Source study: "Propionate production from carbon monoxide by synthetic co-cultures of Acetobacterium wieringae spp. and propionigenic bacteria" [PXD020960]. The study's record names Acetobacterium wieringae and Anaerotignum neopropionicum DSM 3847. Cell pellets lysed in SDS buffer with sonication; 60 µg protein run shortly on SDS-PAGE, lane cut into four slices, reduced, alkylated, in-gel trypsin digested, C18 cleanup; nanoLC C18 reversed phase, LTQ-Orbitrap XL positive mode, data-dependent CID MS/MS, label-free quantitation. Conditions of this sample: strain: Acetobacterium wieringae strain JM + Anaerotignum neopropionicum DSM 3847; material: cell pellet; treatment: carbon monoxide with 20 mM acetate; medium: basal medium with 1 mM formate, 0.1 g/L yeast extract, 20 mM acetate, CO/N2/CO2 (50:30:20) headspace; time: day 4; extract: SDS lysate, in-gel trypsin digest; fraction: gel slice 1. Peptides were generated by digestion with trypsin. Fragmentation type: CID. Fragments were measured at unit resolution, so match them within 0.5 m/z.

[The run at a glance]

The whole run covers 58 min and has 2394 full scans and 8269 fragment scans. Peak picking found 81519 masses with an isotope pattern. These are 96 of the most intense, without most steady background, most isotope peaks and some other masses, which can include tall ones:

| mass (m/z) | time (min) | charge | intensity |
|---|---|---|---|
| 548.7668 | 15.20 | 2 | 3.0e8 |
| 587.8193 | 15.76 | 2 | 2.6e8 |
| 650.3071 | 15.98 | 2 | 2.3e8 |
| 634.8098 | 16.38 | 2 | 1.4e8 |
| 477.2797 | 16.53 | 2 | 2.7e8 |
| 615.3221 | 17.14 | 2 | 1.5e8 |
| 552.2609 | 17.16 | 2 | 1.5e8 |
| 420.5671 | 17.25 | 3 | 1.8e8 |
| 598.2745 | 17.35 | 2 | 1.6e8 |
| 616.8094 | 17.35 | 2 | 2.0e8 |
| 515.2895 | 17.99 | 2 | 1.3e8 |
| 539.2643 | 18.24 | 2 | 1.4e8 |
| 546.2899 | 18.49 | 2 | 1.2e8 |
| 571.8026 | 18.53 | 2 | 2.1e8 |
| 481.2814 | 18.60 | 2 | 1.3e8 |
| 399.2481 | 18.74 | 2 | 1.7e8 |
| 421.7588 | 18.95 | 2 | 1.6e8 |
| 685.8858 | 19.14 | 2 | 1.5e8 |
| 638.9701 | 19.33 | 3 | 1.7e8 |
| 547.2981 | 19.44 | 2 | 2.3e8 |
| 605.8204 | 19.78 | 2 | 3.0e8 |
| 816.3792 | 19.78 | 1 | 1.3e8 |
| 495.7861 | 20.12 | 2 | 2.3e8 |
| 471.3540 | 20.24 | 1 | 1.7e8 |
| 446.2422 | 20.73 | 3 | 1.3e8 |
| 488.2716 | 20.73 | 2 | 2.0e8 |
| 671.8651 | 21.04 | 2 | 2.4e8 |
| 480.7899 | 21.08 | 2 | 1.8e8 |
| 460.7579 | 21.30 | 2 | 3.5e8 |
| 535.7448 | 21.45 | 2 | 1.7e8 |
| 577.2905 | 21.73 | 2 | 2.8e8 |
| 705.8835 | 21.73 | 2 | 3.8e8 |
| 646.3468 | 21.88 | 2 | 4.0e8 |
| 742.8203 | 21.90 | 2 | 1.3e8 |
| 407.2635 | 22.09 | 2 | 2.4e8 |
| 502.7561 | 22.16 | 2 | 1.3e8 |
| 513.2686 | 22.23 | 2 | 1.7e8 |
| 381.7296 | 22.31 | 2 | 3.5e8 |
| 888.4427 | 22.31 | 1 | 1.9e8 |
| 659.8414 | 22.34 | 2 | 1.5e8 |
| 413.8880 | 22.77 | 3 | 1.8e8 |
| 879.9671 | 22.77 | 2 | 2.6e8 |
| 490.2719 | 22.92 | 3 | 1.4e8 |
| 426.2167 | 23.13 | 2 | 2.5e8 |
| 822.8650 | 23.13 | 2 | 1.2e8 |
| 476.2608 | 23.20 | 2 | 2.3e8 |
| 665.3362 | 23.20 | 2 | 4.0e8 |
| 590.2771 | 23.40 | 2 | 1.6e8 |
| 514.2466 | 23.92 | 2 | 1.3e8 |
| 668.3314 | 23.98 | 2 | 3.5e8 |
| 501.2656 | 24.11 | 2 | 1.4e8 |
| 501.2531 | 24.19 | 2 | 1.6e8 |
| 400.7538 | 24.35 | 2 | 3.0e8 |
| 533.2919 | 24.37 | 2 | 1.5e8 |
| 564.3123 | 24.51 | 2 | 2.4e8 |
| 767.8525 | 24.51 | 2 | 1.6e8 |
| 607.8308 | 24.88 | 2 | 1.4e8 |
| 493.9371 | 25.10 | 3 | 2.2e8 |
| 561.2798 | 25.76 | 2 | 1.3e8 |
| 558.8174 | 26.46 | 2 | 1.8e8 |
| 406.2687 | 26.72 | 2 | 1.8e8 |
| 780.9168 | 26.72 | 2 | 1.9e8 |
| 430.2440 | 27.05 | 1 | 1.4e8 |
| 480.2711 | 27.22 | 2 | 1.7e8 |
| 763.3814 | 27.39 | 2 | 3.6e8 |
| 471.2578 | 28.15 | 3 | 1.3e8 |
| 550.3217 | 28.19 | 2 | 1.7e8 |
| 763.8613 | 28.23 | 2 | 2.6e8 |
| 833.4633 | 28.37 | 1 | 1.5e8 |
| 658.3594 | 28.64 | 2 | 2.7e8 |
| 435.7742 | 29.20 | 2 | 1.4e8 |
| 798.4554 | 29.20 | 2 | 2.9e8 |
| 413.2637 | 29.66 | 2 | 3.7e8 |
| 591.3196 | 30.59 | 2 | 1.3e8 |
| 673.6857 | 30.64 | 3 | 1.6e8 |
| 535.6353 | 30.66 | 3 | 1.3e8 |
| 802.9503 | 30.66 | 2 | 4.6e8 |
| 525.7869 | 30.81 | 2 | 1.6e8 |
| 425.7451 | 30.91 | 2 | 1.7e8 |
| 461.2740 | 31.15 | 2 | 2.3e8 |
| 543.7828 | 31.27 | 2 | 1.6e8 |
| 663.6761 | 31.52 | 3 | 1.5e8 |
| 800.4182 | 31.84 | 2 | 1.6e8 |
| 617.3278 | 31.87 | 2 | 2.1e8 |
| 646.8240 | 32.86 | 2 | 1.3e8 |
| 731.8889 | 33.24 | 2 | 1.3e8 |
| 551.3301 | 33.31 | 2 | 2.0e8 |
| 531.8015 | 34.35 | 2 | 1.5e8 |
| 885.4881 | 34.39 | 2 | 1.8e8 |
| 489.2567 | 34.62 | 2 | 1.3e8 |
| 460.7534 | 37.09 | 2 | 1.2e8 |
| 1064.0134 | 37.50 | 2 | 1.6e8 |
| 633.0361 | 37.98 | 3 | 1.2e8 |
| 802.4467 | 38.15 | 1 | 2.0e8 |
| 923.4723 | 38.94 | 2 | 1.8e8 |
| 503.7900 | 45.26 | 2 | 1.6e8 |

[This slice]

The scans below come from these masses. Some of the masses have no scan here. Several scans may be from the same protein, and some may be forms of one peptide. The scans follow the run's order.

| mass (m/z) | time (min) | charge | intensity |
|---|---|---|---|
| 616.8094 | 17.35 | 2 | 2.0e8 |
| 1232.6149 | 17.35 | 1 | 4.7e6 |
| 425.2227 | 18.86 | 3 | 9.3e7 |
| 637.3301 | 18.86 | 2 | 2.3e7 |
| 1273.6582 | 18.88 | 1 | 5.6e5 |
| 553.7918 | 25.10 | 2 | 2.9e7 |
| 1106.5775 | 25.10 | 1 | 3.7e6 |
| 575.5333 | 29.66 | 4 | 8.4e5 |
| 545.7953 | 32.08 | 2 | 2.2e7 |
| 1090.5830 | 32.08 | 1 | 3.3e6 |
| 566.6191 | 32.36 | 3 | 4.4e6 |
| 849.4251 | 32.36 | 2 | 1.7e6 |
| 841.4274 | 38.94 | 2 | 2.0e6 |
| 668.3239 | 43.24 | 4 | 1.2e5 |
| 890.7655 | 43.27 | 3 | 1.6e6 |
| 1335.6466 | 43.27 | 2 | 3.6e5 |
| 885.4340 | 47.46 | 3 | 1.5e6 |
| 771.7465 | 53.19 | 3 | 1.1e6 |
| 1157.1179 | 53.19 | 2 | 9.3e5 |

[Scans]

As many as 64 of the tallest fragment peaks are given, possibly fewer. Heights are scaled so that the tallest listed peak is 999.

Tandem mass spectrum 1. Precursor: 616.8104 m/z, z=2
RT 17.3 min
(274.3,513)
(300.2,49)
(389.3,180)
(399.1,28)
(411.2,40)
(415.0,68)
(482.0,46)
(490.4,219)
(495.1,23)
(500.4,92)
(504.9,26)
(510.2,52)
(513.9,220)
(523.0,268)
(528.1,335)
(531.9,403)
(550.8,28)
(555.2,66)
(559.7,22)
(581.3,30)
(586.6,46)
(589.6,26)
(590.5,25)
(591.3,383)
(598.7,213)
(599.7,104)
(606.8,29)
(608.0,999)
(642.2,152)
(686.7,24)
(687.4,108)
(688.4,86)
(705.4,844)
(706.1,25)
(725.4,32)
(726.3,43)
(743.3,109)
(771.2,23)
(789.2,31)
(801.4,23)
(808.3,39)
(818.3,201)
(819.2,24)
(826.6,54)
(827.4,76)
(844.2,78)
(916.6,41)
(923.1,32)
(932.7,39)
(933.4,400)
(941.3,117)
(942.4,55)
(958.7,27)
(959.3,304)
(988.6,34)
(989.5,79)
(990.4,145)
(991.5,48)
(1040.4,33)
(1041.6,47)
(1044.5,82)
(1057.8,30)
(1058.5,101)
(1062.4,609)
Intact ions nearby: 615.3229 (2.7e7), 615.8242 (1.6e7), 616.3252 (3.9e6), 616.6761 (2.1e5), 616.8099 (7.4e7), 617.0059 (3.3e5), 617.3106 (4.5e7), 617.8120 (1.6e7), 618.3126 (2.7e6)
Likeliest peptide: AVEDLNTTDVR
ID confidence: very high
Ions assigned: 608.0 = prec-H2O 2+, 705.4 = y6, 1062.4 = y9, 274.3 = y2, 531.9 = y9 2+, 933.4 = y8, 591.3 = y5, 528.1 = b5, 959.3 = b9, 523.0 = y9-H2O 2+, 490.4 = y4, 818.3 = y7, 389.3 = y3, 642.2 = b6, 941.3 = b9-H2O, 743.3 = b7, 687.4 = y6-H2O, 1058.5 = b10, 1044.5 = y9-H2O, 827.4 = b8-NH3, 415.0 = b4, 510.2 = b5-H2O, 300.2 = b3, 726.3 = b7-NH3, 1040.4 = b10-H2O, 725.4 = b7-H2O, 581.3 = y10 2+, 819.2 = y7 isotope, 801.4 = y7-NH3

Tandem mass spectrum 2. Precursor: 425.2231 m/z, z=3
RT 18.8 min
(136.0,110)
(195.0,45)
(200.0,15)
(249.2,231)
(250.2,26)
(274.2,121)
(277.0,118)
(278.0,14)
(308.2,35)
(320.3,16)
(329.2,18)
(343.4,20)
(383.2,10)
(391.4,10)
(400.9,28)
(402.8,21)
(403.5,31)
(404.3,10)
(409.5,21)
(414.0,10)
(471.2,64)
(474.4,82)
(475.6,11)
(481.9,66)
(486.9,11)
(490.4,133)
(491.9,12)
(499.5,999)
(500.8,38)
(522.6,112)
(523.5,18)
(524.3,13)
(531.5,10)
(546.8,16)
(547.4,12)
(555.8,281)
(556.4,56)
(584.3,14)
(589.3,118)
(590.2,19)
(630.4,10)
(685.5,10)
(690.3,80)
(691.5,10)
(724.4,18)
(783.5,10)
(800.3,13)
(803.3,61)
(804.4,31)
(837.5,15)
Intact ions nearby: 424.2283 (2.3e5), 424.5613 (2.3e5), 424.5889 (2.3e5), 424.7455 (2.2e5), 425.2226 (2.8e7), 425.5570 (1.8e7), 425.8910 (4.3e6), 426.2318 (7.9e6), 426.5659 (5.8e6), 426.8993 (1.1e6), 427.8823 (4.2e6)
Likeliest peptide: YLGHITDAEVR
ID confidence: very high
Ions assigned: 499.5 = y9 2+, 555.8 = y10 2+, 249.2 = a2, 490.4 = y9-H2O 2+, 274.2 = y2, 589.3 = y5, 277.0 = b2, 136.0 = imm. Y, 474.4 = y4, 690.3 = y6, 471.2 = b4, 803.3 = y7, 500.8 = b9 2+, 804.4 = y7 isotope, 400.9 = b7 2+, 590.2 = y5 isotope

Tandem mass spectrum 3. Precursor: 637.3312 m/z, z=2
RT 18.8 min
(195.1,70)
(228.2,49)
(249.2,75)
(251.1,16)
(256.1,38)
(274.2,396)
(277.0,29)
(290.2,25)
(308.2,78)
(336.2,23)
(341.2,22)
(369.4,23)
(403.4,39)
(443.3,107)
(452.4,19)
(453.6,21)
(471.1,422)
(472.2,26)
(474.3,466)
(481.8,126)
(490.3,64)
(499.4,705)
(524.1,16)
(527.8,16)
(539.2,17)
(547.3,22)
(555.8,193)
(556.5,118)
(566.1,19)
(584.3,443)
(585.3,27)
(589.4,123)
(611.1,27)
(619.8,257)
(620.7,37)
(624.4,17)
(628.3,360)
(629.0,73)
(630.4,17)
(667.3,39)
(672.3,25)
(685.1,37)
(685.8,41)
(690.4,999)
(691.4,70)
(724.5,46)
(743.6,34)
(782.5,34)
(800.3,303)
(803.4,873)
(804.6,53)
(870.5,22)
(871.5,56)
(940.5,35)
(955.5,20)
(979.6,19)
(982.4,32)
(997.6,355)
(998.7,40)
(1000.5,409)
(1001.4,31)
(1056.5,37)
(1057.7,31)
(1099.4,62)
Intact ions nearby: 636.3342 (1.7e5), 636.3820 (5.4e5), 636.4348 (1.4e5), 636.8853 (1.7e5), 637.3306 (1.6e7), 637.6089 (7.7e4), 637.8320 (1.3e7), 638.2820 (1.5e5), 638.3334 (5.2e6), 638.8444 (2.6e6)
The same neutral mass as scan 2, at another charge and at about the same time. The peaks in common include scan 2's b2, y2, y4, y5, y6, y7, y9 2+ and y10 2+.
Likeliest peptide: YLGHITDAEVR
ID confidence: very high
Ions assigned: 690.4 = y6, 803.4 = y7, 499.4 = y9 2+, 474.3 = y4, 584.3 = b5, 471.1 = b4 or y8 2+, 1000.5 = b9, 274.2 = y2, 628.3 = prec-H2O 2+, 997.6 = y9, 800.3 = b7, 555.8 = y10 2+, 589.4 = y5, 443.3 = a4, 249.2 = a2, 691.4 = y6 isotope, 1099.4 = b10, 871.5 = b8, 998.7 = y9 isotope, 403.4 = y3, 667.3 = b6-H2O, 256.1 = y2-H2O, 940.5 = y8, 782.5 = b7-H2O, 982.4 = b9-H2O, 1001.4 = b9 isotope, 277.0 = b2, 585.3 = b5 isotope, 672.3 = y6-H2O, 979.6 = y9-H2O

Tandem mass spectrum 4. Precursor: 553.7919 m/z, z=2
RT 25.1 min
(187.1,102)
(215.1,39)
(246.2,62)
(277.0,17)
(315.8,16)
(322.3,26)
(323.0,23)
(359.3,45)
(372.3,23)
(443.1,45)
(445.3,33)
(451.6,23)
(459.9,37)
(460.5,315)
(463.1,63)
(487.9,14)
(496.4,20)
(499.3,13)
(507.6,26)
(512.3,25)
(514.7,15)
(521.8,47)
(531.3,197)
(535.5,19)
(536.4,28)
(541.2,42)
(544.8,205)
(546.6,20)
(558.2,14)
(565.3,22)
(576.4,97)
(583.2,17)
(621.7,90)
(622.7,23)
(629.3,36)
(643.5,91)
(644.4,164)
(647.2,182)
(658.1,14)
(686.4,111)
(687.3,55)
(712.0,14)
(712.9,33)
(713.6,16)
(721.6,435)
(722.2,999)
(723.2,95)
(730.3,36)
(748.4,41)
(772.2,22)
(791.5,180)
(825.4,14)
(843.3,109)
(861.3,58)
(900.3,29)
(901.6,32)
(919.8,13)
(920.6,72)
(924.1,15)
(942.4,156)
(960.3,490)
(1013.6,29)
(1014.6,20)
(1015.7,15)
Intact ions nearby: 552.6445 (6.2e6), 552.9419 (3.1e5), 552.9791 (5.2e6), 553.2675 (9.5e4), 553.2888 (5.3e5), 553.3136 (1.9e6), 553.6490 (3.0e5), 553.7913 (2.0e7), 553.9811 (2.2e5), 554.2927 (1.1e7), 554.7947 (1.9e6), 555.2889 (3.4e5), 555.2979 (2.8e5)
Likeliest peptide: DAEM(ox)LATIVK
ID confidence: very high
Ions assigned: 960.3 = b9, 460.5 = y4, 544.8 = prec-H2O 2+, 531.3 = y5, 647.2 = b6, 791.5 = y7, 644.4 = y6, 942.4 = b9-H2O, 843.3 = b8-H2O, 187.1 = b2, 576.4 = b5, 920.6 = y8, 463.1 = b4, 246.2 = y2, 861.3 = b8, 359.3 = y3, 748.4 = b7, 730.3 = b7-H2O, 629.3 = b6-H2O, 445.3 = b4-H2O, 496.4 = y9 2+

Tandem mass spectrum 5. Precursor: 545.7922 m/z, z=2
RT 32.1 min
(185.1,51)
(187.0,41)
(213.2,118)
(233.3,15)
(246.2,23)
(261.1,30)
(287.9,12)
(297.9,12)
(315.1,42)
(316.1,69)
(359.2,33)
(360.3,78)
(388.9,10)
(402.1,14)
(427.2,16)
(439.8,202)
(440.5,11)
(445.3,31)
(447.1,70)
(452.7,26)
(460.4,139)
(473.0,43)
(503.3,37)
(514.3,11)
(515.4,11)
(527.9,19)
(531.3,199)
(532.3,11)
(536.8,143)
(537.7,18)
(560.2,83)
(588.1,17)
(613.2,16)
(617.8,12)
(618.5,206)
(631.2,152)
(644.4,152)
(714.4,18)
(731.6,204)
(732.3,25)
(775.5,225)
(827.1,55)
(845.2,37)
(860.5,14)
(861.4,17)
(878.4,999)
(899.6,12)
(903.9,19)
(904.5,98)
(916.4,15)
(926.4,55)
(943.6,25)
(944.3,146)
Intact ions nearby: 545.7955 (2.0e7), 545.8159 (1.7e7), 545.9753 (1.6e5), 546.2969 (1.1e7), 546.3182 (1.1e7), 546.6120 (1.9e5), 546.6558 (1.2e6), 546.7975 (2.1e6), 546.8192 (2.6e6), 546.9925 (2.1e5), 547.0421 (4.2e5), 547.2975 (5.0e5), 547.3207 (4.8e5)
Against scan 4, the neutral mass is about 16.00 Da lighter. Recurring here: that scan's b2, y2, y3, y4, y5 and y6. Shifted by that mass: that scan's b4 to 447.1, b5 to 560.2, b6 to 631.2, b7 to 732.3, b8 to 845.2.
Likeliest peptide: DAEMLATIVK
ID confidence: very high
Ions assigned: 775.5 = y7, 531.3 = y5, 644.4 = y6, 631.2 = b6, 944.3 = b9, 536.8 = prec-H2O 2+, 460.4 = y4, 904.5 = y8, 560.2 = b5, 447.1 = b4, 316.1 = b3, 926.4 = b9-H2O, 187.0 = b2, 845.2 = b8, 359.2 = y3, 452.7 = y8 2+, 732.3 = b7, 246.2 = y2, 532.3 = y5 isotope

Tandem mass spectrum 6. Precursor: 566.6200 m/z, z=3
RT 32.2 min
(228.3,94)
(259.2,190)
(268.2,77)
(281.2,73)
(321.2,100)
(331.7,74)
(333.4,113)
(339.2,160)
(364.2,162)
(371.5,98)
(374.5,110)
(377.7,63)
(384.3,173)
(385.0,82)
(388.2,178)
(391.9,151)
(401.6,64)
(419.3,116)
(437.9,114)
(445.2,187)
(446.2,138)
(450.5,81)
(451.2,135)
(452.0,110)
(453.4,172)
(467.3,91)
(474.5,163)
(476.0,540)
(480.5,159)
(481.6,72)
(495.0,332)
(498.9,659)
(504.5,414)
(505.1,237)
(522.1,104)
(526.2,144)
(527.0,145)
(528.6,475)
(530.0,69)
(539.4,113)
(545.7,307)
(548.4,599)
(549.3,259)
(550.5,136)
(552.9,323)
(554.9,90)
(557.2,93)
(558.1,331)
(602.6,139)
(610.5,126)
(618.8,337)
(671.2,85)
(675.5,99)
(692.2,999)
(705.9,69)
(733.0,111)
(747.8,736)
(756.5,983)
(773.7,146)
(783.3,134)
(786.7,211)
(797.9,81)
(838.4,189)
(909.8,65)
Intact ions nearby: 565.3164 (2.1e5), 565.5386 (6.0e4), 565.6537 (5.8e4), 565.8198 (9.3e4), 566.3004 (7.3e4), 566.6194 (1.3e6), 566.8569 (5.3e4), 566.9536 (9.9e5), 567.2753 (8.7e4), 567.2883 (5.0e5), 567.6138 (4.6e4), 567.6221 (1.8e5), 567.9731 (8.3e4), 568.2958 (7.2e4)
Likeliest peptide: DAEM(ox)LATIVKDYQGK
ID confidence: very high
Ions assigned: 692.2 = y12 2+, 756.5 = y13 2+, 747.8 = b13 2+, 476.0 = y8 2+, 528.6 = y14 3+, 618.8 = y11 2+, 495.0 = y4, 445.2 = b4-H2O, 526.2 = y9 2+, 602.6 = b11 2+, 419.3 = y7 2+

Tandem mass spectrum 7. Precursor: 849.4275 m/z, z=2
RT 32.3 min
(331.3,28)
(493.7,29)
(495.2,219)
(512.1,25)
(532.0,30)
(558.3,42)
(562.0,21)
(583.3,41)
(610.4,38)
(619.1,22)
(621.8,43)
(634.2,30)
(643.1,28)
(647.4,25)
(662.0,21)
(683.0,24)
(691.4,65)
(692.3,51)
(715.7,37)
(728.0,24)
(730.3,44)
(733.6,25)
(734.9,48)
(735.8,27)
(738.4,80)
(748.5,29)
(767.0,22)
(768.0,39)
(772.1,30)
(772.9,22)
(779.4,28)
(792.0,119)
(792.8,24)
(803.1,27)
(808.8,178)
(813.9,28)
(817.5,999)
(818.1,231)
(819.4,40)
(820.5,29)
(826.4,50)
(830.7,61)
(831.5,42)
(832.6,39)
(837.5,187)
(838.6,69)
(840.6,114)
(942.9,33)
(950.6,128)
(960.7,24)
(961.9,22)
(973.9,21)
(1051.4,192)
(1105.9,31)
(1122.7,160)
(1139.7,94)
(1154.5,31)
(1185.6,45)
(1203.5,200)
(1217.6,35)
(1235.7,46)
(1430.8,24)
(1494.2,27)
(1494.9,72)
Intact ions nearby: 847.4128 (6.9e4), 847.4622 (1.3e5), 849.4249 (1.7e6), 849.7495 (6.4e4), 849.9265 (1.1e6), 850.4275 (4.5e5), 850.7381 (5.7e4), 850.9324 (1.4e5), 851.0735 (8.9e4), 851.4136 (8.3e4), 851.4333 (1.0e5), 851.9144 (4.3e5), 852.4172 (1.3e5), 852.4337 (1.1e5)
Against scan 4, the neutral mass is about 591.27 Da heavier. Shared peaks include that scan's b6 and b9. Shifted by that mass: scan 4's y2 to 837.5 (y7 here), y3 to 950.6 (y8 here), y4 to 1051.4 (y9 here), y5 to 1122.7 (y10 here), y6 to 1235.7 (y11 here).
Likeliest peptide: DAEM(ox)LATIVKDYQGK
ID confidence: very high
Ions assigned: 495.2 = y4, 1203.5 = b11, 1051.4 = y9, 837.5 = y7, 1122.7 = y10, 950.6 = y8, 792.0 = y14 2+, 840.6 = prec-H2O 2+, 738.4 = y6, 838.6 = y7 isotope, 1235.7 = y11, 1185.6 = b11-H2O, 730.3 = b7-H2O, 558.3 = b5-H2O, 819.4 = y7-H2O, 610.4 = y5, 1217.6 = y11-H2O, 647.4 = b6, 960.7 = b9, 562.0 = y10 2+

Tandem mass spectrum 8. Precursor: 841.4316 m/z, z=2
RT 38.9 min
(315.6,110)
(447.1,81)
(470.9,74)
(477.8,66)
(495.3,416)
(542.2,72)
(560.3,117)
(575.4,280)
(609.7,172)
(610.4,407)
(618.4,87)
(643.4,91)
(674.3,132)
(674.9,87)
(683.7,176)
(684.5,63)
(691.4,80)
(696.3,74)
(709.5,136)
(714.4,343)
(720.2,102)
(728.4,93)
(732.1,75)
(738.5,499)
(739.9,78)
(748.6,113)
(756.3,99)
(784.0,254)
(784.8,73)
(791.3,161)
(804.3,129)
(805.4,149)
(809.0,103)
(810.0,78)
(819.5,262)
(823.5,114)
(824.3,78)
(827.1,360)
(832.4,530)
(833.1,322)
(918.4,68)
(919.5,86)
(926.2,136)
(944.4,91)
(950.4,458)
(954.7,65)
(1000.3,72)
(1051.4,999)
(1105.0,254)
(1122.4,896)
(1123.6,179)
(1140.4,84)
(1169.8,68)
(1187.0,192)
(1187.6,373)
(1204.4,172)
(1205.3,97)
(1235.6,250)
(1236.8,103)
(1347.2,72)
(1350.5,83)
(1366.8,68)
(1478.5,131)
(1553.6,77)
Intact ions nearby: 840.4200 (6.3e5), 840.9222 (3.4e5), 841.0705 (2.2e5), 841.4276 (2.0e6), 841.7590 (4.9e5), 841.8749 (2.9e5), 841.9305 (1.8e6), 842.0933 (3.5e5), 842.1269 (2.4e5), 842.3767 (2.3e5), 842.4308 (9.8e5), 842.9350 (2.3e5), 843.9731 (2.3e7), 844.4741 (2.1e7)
Relative to scan 6, this peptide measures about 15.99 Da lighter. The peaks in common include that scan's y4 and y11 2+. Shifted by that mass, divided by the ion's charge: scan 6's y13 2+ to 748.6.
Likeliest peptide: DAEMLATIVKDYQGK
ID confidence: very high
Ions assigned: 1051.4 = y9, 1122.4 = y10, 832.4 = prec-H2O 2+, 738.5 = y6, 950.4 = y8, 495.3 = y4, 610.4 = y5, 1187.6 = b11, 784.0 = y14 2+, 1235.6 = y11, 1478.5 = b13, 560.3 = b5, 748.6 = y13 2+, 944.4 = b9, 618.4 = y11 2+, 674.9 = y12-H2O 2+, 1350.5 = b12, 447.1 = b4, 732.1 = b7, 542.2 = b5-H2O, 1366.8 = y12, 1169.8 = b11-H2O

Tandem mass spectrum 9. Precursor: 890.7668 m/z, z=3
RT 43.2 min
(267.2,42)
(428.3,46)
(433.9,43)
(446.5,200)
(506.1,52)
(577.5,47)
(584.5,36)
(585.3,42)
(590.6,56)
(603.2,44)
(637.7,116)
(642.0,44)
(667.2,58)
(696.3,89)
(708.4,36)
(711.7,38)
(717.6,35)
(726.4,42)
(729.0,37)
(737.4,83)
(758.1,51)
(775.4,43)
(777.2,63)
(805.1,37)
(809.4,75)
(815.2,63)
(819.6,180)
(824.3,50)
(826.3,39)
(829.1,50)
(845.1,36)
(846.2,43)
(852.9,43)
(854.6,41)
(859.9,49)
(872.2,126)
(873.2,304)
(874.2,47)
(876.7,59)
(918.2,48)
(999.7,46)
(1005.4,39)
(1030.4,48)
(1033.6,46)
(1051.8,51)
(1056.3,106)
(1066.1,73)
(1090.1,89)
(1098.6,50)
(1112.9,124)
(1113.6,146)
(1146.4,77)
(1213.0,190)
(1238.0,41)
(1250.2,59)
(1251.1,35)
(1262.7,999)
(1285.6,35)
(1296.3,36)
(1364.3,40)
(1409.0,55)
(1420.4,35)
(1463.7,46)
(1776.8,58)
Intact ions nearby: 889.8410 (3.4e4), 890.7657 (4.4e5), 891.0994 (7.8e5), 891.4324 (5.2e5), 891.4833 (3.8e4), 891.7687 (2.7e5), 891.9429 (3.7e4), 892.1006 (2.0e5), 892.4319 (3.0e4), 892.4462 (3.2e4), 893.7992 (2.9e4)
Likeliest peptide: TNYLQQGLDAGTSAAM(ox)C(cam)AEIIEAVK
ID confidence: high
Ions assigned: 1262.7 = b12 or b24 2+, 446.5 = y4, 1213.0 = b23 2+, 819.6 = y16 2+, 1112.9 = b21 2+, 1056.3 = b20 2+, 696.3 = y13-H2O 2+ or y13-NH3 2+, 1090.1 = y21 2+, 737.4 = b15-H2O 2+, 1033.6 = b9, 428.3 = y4-H2O, 854.6 = y8-H2O

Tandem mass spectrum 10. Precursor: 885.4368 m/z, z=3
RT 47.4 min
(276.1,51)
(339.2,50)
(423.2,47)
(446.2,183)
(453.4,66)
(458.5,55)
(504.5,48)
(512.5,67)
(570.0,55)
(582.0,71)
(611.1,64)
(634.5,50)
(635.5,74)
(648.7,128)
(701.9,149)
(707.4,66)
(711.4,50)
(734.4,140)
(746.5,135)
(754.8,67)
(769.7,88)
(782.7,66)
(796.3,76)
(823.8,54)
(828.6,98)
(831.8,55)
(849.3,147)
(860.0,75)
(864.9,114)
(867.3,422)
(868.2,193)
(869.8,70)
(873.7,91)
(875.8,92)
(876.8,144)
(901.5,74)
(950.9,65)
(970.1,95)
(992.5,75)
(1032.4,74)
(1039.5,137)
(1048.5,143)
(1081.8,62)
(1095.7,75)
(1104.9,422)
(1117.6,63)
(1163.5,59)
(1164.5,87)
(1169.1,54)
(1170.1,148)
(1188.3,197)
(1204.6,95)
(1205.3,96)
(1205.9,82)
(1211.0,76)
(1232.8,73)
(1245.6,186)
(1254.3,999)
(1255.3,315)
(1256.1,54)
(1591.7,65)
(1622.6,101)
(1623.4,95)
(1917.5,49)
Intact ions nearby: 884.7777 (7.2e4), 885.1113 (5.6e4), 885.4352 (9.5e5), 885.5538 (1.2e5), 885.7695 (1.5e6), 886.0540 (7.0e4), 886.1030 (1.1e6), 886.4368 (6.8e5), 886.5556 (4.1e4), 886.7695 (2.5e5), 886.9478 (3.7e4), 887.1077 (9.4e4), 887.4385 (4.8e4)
Against scan 9, this peptide measures about 15.99 Da lighter. Shared peaks include that scan's y4. Moved by the same mass, divided by the ion's charge: scan 9's b20 2+ to 1048.5, b21 2+ to 1104.9, b23 2+ to 1205.3, y21 2+ to 1081.8.
Likeliest peptide: TNYLQQGLDAGTSAAMC(cam)AEIIEAVK
ID confidence: low
Ions assigned: 1254.3 = b24 2+, 1104.9 = b21 2+, 1245.6 = b24-H2O 2+ or b12-NH3, 446.2 = y4, 701.9 = b14-H2O 2+, 1048.5 = b20 2+, 1039.5 = b20-H2O 2+, 746.5 = b15 2+, 1622.6 = b16, 1205.3 = b23 2+, 1623.4 = b16 isotope, 860.0 = y17-H2O 2+, 1032.4 = y9, 1081.8 = y21 2+, 1163.5 = y10

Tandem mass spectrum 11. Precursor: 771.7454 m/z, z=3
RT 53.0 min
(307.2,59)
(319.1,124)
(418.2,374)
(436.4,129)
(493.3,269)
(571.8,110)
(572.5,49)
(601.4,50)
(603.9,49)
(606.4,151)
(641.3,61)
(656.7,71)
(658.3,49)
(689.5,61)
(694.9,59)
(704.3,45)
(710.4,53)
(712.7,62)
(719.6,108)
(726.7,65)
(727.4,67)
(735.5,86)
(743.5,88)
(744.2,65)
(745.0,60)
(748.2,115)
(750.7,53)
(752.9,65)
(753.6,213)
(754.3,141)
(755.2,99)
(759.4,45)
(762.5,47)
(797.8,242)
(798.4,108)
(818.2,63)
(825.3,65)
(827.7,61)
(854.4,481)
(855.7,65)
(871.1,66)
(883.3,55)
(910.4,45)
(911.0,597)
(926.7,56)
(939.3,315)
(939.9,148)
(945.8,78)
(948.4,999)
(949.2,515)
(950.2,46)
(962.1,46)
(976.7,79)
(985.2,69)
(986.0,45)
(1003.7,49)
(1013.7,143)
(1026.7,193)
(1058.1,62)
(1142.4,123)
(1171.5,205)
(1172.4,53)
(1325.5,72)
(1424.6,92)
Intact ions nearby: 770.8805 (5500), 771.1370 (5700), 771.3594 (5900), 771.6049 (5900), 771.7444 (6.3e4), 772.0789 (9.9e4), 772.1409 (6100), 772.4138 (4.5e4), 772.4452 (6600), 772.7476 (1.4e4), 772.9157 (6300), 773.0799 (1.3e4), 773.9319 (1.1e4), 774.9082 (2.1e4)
Likeliest peptide: NFGVPLVTDDIPGVAVIIGEC(cam)K
ID confidence: very high
Ions assigned: 948.4 = y18 2+, 911.0 = b18 2+, 854.4 = b17 2+, 418.2 = b4, 939.3 = b19 2+, 493.3 = y4, 797.8 = b16 2+, 1171.5 = b11, 1026.7 = y20 2+, 606.4 = y5, 436.4 = y3 or y8-H2O 2+, 319.1 = b3, 571.8 = y11 2+, 719.6 = y6, 1424.6 = b14, 743.5 = y14 2+, 1325.5 = b13, 727.4 = b7, 307.2 = y2, 710.4 = b7-NH3, 1172.4 = b11 isotope

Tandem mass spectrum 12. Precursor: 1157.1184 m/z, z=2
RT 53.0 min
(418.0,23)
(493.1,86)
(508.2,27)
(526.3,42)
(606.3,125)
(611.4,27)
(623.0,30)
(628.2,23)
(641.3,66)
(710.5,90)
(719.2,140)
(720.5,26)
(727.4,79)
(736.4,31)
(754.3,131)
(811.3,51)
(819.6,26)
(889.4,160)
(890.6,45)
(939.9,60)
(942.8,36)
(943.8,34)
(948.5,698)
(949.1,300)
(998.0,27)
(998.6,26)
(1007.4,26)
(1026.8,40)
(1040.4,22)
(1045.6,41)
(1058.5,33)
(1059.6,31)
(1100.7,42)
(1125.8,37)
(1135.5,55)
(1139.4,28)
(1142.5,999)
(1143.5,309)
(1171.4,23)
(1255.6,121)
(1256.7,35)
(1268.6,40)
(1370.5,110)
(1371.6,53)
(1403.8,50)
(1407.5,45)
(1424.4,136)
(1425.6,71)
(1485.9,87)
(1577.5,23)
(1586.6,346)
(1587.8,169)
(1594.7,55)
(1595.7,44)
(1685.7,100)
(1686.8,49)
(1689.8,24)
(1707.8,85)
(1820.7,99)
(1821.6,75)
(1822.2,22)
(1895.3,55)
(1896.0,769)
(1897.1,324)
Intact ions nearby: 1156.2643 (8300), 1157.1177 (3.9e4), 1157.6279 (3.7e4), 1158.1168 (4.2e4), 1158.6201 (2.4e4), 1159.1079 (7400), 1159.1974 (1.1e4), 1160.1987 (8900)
Same neutral mass as scan 11, in a different charge state and at about the same time. Shared peaks include scan 11's b7, b11, b14, y4, y5, y6 and y18 2+.
Likeliest peptide: NFGVPLVTDDIPGVAVIIGEC(cam)K
ID confidence: very high
Ions assigned: 1142.5 = y11, 1896.0 = y18, 948.5 = y18 2+, 1586.6 = y15, 1897.1 = y18 isotope, 1143.5 = y11 isotope, 889.4 = y8, 719.2 = y6, 1424.4 = b14, 606.3 = y5, 1255.6 = y12, 1370.5 = y13, 1685.7 = y16, 1820.7 = b18, 1485.9 = y14, 493.1 = y4, 1707.8 = b17, 727.4 = b7, 1821.6 = b18 isotope, 1594.7 = b16, 1371.6 = y13 isotope, 811.3 = b8-NH3, 1686.8 = y16 isotope, 1407.5 = b14-NH3, 890.6 = y8 isotope, 1595.7 = b16 isotope, 1045.6 = y10, 1268.6 = b12, 1256.7 = y12 isotope, 1058.5 = b10, 611.4 = b6-NH3, 998.0 = y19 2+, 1689.8 = b17-H2O, 1171.4 = b11, 628.2 = b6, 1040.4 = b10-H2O

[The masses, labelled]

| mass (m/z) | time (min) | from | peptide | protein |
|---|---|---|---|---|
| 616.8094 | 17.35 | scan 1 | AVEDLNTTDVR | cdhC |
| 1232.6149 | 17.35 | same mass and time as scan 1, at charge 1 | AVEDLNTTDVR | cdhC |
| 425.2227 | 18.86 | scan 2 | YLGHITDAEVR | cdhC |
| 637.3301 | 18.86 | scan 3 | YLGHITDAEVR | cdhC |
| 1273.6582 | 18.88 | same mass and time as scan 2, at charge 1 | YLGHITDAEVR | cdhC |
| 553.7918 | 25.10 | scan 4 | DAEM(ox)LATIVK | cdhC |
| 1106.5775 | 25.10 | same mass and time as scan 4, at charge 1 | DAEM(ox)LATIVK | cdhC |
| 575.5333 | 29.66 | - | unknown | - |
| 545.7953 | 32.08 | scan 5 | DAEMLATIVK | cdhC |
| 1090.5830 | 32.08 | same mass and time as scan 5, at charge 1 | DAEMLATIVK | cdhC |
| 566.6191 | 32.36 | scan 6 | DAEM(ox)LATIVKDYQGK | cdhC |
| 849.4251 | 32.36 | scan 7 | DAEM(ox)LATIVKDYQGK | cdhC |
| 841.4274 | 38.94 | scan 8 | DAEMLATIVKDYQGK | cdhC |
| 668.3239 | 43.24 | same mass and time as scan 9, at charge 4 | TNYLQQGLDAGTSAAM(ox)C(cam)AEIIEAVK | cdhC |
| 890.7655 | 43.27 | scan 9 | TNYLQQGLDAGTSAAM(ox)C(cam)AEIIEAVK | cdhC |
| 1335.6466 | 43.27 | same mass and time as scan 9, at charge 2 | TNYLQQGLDAGTSAAM(ox)C(cam)AEIIEAVK | cdhC |
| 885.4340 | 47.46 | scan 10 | TNYLQQGLDAGTSAAMC(cam)AEIIEAVK (uncertain) | cdhC, if the peptide is right |
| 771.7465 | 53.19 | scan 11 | NFGVPLVTDDIPGVAVIIGEC(cam)K | cdhC |
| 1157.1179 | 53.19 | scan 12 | NFGVPLVTDDIPGVAVIIGEC(cam)K | cdhC |

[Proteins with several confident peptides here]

- Scans 1, 2, 3, 4, 5, 6, 7, 8, 9, 11 and 12: 6 peptides of CO-methylating acetyl-CoA synthase (cdhC, A0A5D0WUM4). These scans cover residues 77-101 and 113-171 of its 724 residues. Scan 10 may belong here too.